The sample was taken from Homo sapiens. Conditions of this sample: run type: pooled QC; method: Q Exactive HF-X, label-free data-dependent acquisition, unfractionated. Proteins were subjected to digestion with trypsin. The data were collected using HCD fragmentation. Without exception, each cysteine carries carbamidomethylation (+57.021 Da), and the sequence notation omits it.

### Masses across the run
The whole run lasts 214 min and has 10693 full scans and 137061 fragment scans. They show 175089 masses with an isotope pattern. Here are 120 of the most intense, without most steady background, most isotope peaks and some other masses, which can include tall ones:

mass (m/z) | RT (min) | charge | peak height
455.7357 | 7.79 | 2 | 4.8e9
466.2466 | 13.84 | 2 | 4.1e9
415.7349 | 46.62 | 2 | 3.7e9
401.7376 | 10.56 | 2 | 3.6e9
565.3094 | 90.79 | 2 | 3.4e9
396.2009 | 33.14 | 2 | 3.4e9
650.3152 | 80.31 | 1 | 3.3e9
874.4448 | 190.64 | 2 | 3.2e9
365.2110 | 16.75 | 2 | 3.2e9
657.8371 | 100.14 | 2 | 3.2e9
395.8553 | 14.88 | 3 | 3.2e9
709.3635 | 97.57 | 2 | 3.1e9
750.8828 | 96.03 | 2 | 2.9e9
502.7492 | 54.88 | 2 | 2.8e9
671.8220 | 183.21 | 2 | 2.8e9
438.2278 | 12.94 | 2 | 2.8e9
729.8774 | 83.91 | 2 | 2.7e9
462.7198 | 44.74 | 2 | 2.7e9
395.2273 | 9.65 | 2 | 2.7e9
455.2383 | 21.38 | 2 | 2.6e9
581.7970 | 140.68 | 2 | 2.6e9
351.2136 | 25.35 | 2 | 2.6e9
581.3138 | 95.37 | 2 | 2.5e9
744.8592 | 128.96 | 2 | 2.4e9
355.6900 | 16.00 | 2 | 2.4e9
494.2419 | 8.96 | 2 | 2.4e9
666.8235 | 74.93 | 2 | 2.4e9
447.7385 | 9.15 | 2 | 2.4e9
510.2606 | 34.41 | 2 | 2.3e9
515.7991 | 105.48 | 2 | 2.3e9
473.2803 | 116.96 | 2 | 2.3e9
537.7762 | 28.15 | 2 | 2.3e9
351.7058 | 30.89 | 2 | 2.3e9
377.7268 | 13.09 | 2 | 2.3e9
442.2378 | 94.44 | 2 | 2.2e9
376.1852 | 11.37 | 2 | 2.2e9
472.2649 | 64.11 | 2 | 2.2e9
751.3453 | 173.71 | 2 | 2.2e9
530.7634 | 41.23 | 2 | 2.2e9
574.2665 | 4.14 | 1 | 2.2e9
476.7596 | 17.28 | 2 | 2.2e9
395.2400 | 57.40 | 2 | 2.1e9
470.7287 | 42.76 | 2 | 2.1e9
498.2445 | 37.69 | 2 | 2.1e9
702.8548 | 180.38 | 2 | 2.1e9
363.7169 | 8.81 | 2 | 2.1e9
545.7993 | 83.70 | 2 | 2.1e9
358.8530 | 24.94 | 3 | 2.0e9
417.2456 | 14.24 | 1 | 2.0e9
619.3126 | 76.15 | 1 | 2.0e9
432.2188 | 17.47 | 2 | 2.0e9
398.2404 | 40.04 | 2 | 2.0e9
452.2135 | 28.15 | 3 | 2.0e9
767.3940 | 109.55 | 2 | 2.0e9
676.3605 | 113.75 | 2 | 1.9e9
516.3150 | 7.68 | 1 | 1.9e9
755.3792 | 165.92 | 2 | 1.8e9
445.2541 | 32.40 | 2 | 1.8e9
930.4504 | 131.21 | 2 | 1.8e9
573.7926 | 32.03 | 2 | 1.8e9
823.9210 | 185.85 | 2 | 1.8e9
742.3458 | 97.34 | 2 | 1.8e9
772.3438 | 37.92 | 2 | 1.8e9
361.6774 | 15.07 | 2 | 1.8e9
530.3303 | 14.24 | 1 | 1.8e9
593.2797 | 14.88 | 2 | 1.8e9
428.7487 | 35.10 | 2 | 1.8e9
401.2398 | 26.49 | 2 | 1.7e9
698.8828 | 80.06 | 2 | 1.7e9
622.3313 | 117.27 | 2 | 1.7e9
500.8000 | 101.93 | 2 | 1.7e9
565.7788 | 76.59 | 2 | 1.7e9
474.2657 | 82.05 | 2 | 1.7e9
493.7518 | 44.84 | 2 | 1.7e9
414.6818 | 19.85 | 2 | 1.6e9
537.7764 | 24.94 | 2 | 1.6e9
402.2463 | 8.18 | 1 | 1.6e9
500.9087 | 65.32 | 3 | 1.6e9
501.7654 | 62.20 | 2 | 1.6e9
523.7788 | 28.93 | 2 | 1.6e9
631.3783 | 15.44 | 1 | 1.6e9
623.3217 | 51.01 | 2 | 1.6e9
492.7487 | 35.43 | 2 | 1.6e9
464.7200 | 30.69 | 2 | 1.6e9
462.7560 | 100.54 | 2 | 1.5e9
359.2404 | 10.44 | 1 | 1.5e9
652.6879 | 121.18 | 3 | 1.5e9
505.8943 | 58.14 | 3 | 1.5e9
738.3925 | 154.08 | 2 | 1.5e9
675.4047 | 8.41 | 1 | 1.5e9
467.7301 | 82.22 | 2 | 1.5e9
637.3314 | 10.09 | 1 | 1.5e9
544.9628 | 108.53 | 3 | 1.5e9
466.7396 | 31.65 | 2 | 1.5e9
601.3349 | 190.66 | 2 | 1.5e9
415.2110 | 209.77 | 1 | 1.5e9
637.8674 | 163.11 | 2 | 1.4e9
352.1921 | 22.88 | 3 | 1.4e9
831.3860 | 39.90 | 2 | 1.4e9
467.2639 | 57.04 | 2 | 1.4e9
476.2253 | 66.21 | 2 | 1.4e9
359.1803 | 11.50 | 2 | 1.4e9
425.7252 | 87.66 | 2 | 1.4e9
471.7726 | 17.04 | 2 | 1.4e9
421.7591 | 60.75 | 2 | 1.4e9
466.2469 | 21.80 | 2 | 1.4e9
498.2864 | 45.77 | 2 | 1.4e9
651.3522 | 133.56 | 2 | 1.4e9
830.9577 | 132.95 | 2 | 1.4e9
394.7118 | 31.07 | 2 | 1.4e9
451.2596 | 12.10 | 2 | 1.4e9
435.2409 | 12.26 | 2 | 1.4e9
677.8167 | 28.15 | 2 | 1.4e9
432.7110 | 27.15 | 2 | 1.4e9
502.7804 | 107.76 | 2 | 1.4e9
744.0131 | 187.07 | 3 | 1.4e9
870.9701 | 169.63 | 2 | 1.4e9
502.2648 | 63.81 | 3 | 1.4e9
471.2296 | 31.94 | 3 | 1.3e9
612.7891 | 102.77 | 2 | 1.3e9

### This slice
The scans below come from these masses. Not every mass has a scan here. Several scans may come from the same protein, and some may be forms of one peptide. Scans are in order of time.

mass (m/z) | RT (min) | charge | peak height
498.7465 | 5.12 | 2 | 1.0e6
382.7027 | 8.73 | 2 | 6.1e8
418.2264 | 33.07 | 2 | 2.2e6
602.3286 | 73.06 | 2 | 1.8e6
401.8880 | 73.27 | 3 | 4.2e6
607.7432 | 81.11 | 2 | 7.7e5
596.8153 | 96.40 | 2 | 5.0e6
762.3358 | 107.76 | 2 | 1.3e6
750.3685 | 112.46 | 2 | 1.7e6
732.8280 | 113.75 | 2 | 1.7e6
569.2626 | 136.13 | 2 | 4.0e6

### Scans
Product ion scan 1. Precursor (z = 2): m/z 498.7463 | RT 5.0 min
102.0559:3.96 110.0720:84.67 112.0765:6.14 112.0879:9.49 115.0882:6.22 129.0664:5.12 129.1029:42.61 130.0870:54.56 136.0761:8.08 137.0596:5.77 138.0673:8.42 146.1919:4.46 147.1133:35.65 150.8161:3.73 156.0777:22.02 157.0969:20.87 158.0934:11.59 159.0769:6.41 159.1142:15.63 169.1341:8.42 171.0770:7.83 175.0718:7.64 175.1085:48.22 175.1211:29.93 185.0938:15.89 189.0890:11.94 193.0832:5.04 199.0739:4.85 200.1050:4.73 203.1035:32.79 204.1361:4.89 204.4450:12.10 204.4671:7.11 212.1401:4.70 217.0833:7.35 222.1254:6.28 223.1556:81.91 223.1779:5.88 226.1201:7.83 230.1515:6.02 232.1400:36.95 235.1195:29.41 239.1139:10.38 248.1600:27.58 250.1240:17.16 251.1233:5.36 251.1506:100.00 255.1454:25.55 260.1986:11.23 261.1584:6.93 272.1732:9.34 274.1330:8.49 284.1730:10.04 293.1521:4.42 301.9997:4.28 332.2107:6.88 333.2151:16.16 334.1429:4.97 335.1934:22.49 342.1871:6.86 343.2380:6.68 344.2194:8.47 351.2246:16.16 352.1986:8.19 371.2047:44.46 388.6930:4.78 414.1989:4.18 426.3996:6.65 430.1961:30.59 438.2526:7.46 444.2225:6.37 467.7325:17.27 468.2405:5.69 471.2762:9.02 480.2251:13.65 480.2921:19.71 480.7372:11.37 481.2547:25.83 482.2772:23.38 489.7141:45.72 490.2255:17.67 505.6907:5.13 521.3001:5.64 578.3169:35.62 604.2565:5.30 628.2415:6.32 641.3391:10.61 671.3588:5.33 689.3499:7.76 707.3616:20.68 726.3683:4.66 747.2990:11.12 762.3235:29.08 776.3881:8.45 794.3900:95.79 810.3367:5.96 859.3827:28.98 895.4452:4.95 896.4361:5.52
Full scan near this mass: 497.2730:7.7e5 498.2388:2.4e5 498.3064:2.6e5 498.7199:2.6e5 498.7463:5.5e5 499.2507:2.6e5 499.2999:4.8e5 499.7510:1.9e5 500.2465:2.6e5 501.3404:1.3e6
Possible peptides:
  TTSEGSVSTK (confidence 99%)
Protein: Raftlin (RFTN1, Q14699)
Peak assignments: 147.11 y1, 248.16 y2, 335.19 y3, 521.30 y5, 578.32 y6, 707.36 y7, 794.39 y8, 895.45 y9, 203.10 b2, 129.10 y1-H2O, 130.09 y1-NH3, 230.15 y2-H2O, 689.35 y7-H2O, 776.39 y8-H2O, 388.69 y8-H2O 2+, 185.09 b2-H2O, 175.11 a2, 102.06 Imm-E

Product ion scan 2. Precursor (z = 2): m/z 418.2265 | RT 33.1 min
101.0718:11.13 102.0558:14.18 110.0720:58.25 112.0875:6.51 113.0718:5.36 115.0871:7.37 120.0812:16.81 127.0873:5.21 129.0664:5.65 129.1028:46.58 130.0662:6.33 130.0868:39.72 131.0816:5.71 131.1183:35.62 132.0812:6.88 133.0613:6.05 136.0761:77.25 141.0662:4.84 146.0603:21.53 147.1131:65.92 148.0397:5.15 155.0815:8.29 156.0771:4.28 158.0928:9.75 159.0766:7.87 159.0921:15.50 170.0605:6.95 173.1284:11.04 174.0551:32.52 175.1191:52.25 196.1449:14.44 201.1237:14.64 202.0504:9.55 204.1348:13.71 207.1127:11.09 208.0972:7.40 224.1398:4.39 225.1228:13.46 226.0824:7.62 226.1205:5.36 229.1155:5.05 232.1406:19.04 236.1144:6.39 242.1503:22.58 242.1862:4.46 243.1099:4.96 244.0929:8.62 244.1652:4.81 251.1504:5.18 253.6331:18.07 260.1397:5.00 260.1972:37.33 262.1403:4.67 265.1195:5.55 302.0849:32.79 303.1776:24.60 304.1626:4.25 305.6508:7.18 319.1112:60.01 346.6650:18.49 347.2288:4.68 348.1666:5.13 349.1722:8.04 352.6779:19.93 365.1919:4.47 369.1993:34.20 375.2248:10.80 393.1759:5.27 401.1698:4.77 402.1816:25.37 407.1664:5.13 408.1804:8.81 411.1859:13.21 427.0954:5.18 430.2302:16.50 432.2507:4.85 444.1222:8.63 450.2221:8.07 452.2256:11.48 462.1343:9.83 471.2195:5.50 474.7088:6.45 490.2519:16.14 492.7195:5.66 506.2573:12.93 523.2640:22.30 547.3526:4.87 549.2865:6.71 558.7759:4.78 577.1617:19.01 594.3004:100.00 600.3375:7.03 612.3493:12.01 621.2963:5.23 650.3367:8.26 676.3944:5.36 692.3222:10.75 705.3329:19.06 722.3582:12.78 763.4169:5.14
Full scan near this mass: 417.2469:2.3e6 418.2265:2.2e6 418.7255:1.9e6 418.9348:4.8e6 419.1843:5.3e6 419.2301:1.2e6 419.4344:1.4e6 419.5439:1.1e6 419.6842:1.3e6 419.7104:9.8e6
Possible peptides:
  LQAASW(+3.99)R (confidence 90%)
Protein: Starch-binding domain-containing protein 1 (STBD1, O95210)
Peak assignments: 175.12 y1, 365.19 y2, 452.23 y3, 523.26 y4, 594.30 y5, 722.36 y6, 242.15 b2, 158.09 y1-NH3, 348.17 y2-NH3, 705.33 y6-NH3, 352.68 y6-H2O 2+, 224.14 b2-H2O, 225.12 b2-NH3, 101.07 Imm-Q, 112.09 Imm-R-NH3, 159.09 Imm-W

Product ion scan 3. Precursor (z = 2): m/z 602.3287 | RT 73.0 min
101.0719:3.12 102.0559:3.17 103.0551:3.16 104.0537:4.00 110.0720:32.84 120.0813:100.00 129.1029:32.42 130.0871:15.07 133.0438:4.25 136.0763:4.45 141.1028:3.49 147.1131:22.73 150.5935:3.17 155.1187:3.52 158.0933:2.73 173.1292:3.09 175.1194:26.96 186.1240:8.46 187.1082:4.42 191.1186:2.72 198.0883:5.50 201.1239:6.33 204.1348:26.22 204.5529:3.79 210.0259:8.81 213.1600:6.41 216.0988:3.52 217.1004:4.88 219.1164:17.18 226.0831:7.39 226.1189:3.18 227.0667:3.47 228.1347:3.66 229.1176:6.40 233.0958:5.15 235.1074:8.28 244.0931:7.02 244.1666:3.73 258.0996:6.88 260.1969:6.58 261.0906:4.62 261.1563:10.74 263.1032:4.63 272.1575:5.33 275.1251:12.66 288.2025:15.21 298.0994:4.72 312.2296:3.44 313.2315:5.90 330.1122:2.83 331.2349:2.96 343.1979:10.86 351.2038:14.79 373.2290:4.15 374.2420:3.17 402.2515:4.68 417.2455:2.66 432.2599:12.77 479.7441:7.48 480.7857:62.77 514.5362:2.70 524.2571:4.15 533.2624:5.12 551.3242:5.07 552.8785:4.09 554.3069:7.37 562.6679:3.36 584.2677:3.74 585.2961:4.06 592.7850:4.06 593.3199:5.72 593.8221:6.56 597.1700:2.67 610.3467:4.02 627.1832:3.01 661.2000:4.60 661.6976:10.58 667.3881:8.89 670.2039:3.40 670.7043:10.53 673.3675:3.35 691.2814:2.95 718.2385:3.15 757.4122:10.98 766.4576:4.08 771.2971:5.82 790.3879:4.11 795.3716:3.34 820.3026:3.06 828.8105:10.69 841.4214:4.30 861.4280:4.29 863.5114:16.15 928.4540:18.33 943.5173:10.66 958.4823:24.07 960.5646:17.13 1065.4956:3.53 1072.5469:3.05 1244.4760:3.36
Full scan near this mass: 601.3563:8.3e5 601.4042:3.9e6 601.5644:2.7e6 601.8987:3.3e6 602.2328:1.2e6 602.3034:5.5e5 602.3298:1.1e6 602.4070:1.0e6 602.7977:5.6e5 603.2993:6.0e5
Possible peptides:
  QDPPVIHELR (confidence 99%)
Protein: DnaJ homolog subfamily B member 4 (DNAJB4, Q9UDY4)
Peak assignments: 175.12 y1, 288.20 y2, 417.25 y3, 554.31 y4, 667.39 y5, 766.46 y6, 863.51 y7, 432.26 y7 2+, 960.56 y8, 480.79 y8 2+, 244.09 b2, 158.09 y1-NH3, 226.08 b2-H2O, 227.07 b2-NH3, 101.07 a1, 216.10 a2, 593.32 p-H2O 2+, 673.37 internal-PPVIHE, 102.06 Imm-E, 110.07 Imm-H, 593.82 p-H2O 2+ M+1

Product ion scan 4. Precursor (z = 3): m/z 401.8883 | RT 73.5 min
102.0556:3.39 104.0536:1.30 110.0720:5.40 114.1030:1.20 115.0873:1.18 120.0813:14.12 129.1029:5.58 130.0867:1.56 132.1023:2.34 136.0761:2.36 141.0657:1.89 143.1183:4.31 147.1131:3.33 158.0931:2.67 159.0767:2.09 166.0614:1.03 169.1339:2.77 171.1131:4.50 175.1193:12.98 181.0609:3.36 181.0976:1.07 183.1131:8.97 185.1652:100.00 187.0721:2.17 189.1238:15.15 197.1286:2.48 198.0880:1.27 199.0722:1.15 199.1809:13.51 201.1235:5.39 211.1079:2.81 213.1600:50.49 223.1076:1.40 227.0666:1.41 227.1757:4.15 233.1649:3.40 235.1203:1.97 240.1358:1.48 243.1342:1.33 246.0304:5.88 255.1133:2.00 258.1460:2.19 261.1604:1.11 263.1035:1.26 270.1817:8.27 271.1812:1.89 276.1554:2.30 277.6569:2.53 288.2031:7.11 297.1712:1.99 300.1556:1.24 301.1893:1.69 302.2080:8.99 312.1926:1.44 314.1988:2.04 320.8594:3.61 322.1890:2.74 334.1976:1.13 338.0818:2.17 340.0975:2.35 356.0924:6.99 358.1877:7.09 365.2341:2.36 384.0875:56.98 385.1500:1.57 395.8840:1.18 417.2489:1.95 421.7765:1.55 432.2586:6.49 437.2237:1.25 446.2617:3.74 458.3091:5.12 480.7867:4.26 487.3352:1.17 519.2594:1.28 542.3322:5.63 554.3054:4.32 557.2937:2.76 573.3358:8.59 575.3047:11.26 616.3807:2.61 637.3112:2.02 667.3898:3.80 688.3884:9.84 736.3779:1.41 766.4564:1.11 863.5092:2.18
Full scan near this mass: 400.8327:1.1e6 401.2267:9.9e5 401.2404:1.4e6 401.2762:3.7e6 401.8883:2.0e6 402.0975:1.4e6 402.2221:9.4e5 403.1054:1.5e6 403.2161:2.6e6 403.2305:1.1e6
Same neutral mass as scan 3, at another charge and at about the same time. Shared peaks include scan 3's y2, y3, y4, y5, y6, y7, y7 2+ and y8 2+.
Possible peptides:
  QDPPVIHELR (confidence 90%)
Protein: DnaJ homolog subfamily B member 4 (DNAJB4, Q9UDY4)
Peak assignments: 175.12 y1, 288.20 y2, 417.25 y3, 554.31 y4, 277.66 y4 2+, 667.39 y5, 334.20 y5 2+, 766.46 y6, 863.51 y7, 432.26 y7 2+, 480.79 y8 2+, 320.86 y8 3+, 158.09 y1-NH3, 271.18 y2-NH3, 227.07 b2-NH3, 519.26 b5-H2O, 395.88 p-H2O 3+, 102.06 Imm-E, 110.07 Imm-H

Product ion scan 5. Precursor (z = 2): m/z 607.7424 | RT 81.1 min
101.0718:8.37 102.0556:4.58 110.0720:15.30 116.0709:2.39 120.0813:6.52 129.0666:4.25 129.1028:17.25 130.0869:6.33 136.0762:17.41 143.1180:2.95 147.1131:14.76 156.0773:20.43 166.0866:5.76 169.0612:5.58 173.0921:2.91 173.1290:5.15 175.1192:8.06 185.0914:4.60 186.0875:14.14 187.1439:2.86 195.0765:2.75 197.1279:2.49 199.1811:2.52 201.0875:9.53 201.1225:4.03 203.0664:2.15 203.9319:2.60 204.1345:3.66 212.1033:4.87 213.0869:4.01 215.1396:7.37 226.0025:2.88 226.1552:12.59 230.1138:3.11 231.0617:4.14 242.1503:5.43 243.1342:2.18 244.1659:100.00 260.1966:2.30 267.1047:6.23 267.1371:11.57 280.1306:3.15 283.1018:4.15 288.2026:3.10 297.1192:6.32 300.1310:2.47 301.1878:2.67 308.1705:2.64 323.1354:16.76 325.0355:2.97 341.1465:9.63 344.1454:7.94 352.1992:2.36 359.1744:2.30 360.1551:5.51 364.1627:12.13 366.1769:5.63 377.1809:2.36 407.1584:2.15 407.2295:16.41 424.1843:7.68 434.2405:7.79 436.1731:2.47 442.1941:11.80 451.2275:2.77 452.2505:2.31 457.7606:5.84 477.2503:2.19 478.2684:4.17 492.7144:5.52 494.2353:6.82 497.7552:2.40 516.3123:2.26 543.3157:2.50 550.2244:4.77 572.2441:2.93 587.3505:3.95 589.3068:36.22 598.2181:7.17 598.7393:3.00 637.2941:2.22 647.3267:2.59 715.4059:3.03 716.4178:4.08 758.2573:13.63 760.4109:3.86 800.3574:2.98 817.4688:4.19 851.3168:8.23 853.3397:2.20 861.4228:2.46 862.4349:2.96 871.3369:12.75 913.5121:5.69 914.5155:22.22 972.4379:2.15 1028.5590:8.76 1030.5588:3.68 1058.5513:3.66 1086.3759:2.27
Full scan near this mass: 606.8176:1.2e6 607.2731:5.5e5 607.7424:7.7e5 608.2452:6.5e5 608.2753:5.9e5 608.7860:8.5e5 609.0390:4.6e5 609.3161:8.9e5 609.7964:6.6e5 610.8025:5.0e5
Possible peptides:
  TAYPCEECGK (confidence 85%)
Protein: Zinc finger protein 417 (ZNF417, Q8TAU3) (or a close relative)
Peak assignments: 147.11 y1, 204.13 y2, 364.16 y3, 173.09 b2, 851.32 b7, 129.10 y1-H2O, 130.09 y1-NH3, 598.74 p-H2O 2+, 102.06 Imm-E, 136.08 Imm-Y

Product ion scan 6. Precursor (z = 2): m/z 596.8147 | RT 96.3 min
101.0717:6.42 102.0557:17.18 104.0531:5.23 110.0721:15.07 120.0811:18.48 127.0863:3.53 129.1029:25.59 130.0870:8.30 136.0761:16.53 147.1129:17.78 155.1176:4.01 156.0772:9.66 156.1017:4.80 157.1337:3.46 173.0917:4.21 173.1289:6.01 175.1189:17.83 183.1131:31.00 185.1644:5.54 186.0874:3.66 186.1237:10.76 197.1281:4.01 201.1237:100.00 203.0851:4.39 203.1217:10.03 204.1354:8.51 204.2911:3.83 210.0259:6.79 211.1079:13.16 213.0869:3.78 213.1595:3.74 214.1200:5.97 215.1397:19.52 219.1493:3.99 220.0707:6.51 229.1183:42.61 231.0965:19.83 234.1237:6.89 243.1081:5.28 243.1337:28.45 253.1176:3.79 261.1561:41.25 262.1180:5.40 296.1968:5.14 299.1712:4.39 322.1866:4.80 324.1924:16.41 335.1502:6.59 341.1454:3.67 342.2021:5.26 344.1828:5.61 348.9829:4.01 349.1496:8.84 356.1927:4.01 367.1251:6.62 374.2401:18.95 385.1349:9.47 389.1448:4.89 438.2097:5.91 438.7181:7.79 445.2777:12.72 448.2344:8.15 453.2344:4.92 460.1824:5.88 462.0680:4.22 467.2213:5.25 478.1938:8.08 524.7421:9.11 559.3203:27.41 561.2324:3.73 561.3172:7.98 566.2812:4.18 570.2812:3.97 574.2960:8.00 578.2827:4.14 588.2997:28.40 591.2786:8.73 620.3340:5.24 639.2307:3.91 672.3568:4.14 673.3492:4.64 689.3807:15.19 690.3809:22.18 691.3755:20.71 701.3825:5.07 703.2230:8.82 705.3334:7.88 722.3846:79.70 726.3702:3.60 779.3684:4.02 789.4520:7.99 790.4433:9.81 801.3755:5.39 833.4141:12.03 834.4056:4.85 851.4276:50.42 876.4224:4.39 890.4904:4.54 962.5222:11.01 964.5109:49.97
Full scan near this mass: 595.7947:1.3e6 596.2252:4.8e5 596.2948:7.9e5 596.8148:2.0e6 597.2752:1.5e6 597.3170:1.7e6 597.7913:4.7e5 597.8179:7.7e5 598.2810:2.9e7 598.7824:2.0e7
Possible peptides:
  EVLEYNAIGGK (confidence 99%)
Protein: Farnesyl pyrophosphate synthase (FDPS, P14324)
Peak assignments: 147.11 y1, 204.14 y2, 261.16 y3, 374.24 y4, 445.28 y5, 559.32 y6, 722.38 y7, 851.43 y8, 964.51 y9, 229.12 b2, 342.20 b3, 129.10 y1-H2O, 130.09 y1-NH3, 186.12 y2-H2O, 833.41 y8-H2O, 834.41 y8-NH3, 211.11 b2-H2O, 324.19 b3-H2O, 453.23 b4-H2O, 801.38 b7-H2O, 102.06 a1, 201.12 a2, 588.30 p-NH3 2+, 185.16 internal-VL-CO, 186.09 internal-NA, 213.16 internal-VL, 215.14 internal-LE-CO, 243.13 internal-LE, 299.17 internal-NAI, 349.15 internal-YNA, 356.19 internal-NAIG, 478.19 internal-EYNA, 136.08 Imm-Y
Further peaks fit a co-eluting peptide: MVTAVASALSSR, 2+, precursor 596.82. Ions: 175.12 y1, 620.33 y6, 691.38 y7, 790.44 y8, 962.52 y10

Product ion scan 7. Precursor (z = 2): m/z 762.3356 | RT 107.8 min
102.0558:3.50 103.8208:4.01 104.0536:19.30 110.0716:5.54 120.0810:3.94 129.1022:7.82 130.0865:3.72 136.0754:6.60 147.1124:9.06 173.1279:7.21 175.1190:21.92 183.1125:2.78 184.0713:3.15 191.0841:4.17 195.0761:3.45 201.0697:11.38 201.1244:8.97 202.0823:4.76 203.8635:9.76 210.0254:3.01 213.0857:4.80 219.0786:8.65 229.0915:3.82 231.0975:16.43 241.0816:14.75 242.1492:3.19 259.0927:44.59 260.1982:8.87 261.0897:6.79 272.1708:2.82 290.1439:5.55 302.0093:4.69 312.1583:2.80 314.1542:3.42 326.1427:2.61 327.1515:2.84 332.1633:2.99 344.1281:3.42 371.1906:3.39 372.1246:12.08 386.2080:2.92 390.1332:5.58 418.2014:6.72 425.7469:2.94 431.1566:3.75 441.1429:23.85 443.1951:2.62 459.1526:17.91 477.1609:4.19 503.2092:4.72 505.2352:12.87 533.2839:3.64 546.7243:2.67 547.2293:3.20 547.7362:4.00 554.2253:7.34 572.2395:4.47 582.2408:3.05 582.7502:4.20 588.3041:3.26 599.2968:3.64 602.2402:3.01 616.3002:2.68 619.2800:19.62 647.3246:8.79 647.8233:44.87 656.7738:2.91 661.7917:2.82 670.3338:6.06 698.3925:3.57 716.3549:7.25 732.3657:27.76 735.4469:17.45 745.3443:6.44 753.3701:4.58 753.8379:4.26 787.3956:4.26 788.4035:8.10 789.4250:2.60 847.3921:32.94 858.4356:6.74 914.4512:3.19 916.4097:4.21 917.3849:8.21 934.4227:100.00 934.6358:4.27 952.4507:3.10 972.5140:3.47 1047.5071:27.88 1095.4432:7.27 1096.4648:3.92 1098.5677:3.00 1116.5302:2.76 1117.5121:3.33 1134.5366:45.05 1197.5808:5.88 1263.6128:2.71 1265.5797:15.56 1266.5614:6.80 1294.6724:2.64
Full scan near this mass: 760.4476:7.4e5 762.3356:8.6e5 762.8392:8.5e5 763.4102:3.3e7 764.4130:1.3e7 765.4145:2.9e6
Possible peptides:
  EEMSLSDLNSQDR (confidence 99%)
Protein: Starch-binding domain-containing protein 1 (STBD1, O95210)
Peak assignments: 175.12 y1, 290.14 y2, 418.20 y3, 505.24 y4, 619.28 y5, 732.37 y6, 847.39 y7, 934.42 y8, 1047.51 y9, 1134.54 y10, 1265.58 y11, 259.09 b2, 390.13 b3, 477.16 b4, 916.41 y8-H2O, 1116.53 y10-H2O, 1117.51 y10-NH3, 241.08 b2-H2O, 372.12 b3-H2O, 459.15 b4-H2O, 572.24 b5-H2O, 102.06 a1, 231.10 a2, 173.13 internal-SL-CO, 183.11 internal-SL-H2O, 184.07 internal-NS-H2O, 191.08 internal-MS-CO, 201.07 internal-MS-H2O, 201.12 internal-SL, 202.08 internal-NS, 219.08 internal-MS, 261.09 internal-EM, 314.15 internal-MSL-H2O, 332.16 internal-MSL, 104.05 Imm-M

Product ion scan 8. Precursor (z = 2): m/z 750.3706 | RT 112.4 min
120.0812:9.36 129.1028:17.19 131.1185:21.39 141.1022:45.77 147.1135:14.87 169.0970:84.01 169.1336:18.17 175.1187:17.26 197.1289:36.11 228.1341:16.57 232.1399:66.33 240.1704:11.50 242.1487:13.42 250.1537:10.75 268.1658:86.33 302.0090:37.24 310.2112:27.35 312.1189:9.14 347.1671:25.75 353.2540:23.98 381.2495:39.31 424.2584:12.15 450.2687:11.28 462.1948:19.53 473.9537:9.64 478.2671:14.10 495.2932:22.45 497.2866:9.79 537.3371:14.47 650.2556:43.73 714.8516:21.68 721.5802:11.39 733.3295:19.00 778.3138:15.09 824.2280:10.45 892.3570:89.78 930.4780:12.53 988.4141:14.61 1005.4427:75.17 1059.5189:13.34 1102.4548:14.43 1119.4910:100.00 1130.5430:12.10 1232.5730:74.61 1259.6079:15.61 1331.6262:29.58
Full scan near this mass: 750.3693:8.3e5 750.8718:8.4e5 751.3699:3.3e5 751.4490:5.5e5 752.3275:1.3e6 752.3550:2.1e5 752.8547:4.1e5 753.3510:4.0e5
Possible peptides:
  APVLNLNQGMDN(+0.98)GR (confidence 99%)
Protein: Starch-binding domain-containing protein 1 (STBD1, O95210)
Peak assignments: 175.12 y1, 232.14 y2, 347.17 y3, 462.19 y4, 650.26 y6, 778.31 y7, 892.36 y8, 1005.44 y9, 1119.49 y10, 1232.57 y11, 1331.63 y12, 714.85 y13 2+, 169.10 b2, 268.17 b3, 381.25 b4, 495.29 b5, 988.41 y9-NH3, 1102.45 y10-NH3, 250.15 b3-H2O, 478.27 b5-NH3, 141.10 a2, 240.17 a3, 353.25 a4, 169.13 internal-PV-CO, 197.13 internal-PV, 228.13 internal-LN, 310.21 internal-PVL, 424.26 internal-PVLN, 537.34 internal-PVLNL

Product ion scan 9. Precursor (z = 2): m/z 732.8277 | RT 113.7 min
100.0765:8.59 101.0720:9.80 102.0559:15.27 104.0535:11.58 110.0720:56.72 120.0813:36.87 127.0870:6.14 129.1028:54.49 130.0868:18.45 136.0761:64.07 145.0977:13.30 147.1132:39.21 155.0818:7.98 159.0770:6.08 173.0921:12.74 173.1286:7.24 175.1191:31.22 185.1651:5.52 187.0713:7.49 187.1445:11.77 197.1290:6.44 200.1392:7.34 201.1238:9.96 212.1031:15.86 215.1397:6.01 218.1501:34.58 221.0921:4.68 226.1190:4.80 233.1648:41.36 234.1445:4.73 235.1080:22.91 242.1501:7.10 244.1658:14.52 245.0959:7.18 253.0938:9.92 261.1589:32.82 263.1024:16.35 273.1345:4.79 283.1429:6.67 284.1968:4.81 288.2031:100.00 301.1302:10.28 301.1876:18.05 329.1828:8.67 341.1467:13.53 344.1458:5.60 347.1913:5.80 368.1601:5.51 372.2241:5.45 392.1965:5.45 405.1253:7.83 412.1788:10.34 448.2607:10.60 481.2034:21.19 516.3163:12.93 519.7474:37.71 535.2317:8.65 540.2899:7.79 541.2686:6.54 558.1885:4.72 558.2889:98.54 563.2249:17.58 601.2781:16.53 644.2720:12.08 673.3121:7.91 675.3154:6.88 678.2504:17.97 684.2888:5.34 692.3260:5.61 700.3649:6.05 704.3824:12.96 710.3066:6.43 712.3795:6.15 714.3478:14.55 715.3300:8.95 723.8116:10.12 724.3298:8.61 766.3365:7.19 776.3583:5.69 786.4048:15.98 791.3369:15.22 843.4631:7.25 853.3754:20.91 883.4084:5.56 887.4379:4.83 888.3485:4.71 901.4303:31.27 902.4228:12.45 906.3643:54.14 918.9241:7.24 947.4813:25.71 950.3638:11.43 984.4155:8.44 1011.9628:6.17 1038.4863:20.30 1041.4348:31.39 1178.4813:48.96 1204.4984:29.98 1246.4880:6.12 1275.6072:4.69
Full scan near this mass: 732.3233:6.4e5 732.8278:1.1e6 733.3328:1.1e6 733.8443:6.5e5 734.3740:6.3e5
Possible peptides:
  LFYGMSSDTAMNK (confidence 98%)
Protein: GMP reductase 1 (GMPR, P36959)
Peak assignments: 147.11 y1, 392.20 y3, 766.34 y7, 853.38 y8, 984.42 y9, 1041.43 y10, 261.16 b2, 1204.50 b11, 129.10 y1-H2O, 130.09 y1-NH3, 233.16 a2, 723.81 p-H2O 2+, 368.16 internal-FYG, 104.05 Imm-M, 120.08 Imm-F, 136.08 Imm-Y
Further peaks fit a co-eluting peptide: DFYHDLDPNEAK, 2+, precursor 732.33. Ions: 218.15 y2, 263.10 b2, 347.19 y3, 558.29 y5, 563.22 b4, 673.31 y6, 678.25 b5, 786.40 y7, 791.34 b6, 901.43 y8, 906.36 b7, 1038.49 y9

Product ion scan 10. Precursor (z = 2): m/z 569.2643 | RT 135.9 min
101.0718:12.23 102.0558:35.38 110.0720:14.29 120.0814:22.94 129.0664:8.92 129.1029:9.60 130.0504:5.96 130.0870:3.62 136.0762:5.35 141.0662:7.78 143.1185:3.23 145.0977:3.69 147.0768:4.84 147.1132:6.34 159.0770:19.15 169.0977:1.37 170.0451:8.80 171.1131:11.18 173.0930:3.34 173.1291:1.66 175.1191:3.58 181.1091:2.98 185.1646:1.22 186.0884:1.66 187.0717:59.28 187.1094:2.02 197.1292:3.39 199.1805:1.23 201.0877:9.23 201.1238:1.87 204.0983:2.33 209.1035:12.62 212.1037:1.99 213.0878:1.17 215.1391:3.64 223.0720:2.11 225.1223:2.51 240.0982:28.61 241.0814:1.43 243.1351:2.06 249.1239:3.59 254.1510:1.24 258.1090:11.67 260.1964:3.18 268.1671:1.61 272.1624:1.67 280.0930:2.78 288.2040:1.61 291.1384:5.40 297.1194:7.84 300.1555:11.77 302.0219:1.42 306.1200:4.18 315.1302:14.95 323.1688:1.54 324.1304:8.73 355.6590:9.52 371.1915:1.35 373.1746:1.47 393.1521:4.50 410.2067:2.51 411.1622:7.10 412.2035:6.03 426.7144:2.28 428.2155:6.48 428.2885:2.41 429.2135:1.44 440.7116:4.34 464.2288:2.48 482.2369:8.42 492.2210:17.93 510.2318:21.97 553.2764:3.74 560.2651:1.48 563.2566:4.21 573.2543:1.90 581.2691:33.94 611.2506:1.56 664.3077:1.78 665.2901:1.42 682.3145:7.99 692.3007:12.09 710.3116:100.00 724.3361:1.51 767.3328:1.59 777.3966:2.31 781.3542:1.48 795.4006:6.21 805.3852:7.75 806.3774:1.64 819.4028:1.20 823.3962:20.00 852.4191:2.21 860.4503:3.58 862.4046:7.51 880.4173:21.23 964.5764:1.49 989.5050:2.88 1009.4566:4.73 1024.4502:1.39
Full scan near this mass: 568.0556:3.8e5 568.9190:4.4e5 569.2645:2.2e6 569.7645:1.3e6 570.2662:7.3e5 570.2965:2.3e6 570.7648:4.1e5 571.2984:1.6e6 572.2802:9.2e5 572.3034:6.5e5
Possible peptides:
  QELQEM(+15.99)SEK (confidence 85%)
Protein: Chondroitin sulfate N-acetylgalactosaminyltransferase 2 (CSGALNACT2, Q8N6G5)
Peak assignments: 147.11 y1, 510.23 y4, 767.33 y6, 880.42 y7, 440.71 y7 2+, 1009.46 y8, 258.11 b2, 371.19 b3, 129.10 y1-H2O, 130.09 y1-NH3, 492.22 y4-H2O, 862.40 y7-H2O, 240.10 b2-H2O, 241.08 b2-NH3, 482.24 b4-NH3, 101.07 a1, 560.27 p-H2O 2+, 102.06 Imm-E

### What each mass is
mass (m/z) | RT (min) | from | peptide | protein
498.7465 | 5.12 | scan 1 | TTSEGSVSTK | RFTN1
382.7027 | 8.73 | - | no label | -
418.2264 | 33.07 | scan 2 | LQAASW(+3.99)R | STBD1
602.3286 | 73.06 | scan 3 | QDPPVIHELR | DNAJB4
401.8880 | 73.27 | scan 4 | QDPPVIHELR | DNAJB4
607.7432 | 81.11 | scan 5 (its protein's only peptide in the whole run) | TAYPCEECGK | ZNF417 (or a close relative) (rests on one peptide)
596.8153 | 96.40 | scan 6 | EVLEYNAIGGK | FDPS
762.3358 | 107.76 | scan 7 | EEMSLSDLNSQDR | STBD1
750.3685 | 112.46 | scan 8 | APVLNLNQGMDN(+0.98)GR | STBD1
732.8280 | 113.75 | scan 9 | LFYGMSSDTAMNK | GMPR
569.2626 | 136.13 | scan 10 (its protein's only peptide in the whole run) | QELQEM(+15.99)SEK | CSGALNACT2 (rests on one peptide)

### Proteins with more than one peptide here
- Scans 2, 7 and 8: 3 peptides of Starch-binding domain-containing protein 1 (STBD1, O95210). These scans cover residues 93-99, 185-197 and 223-236 of its 358 residues.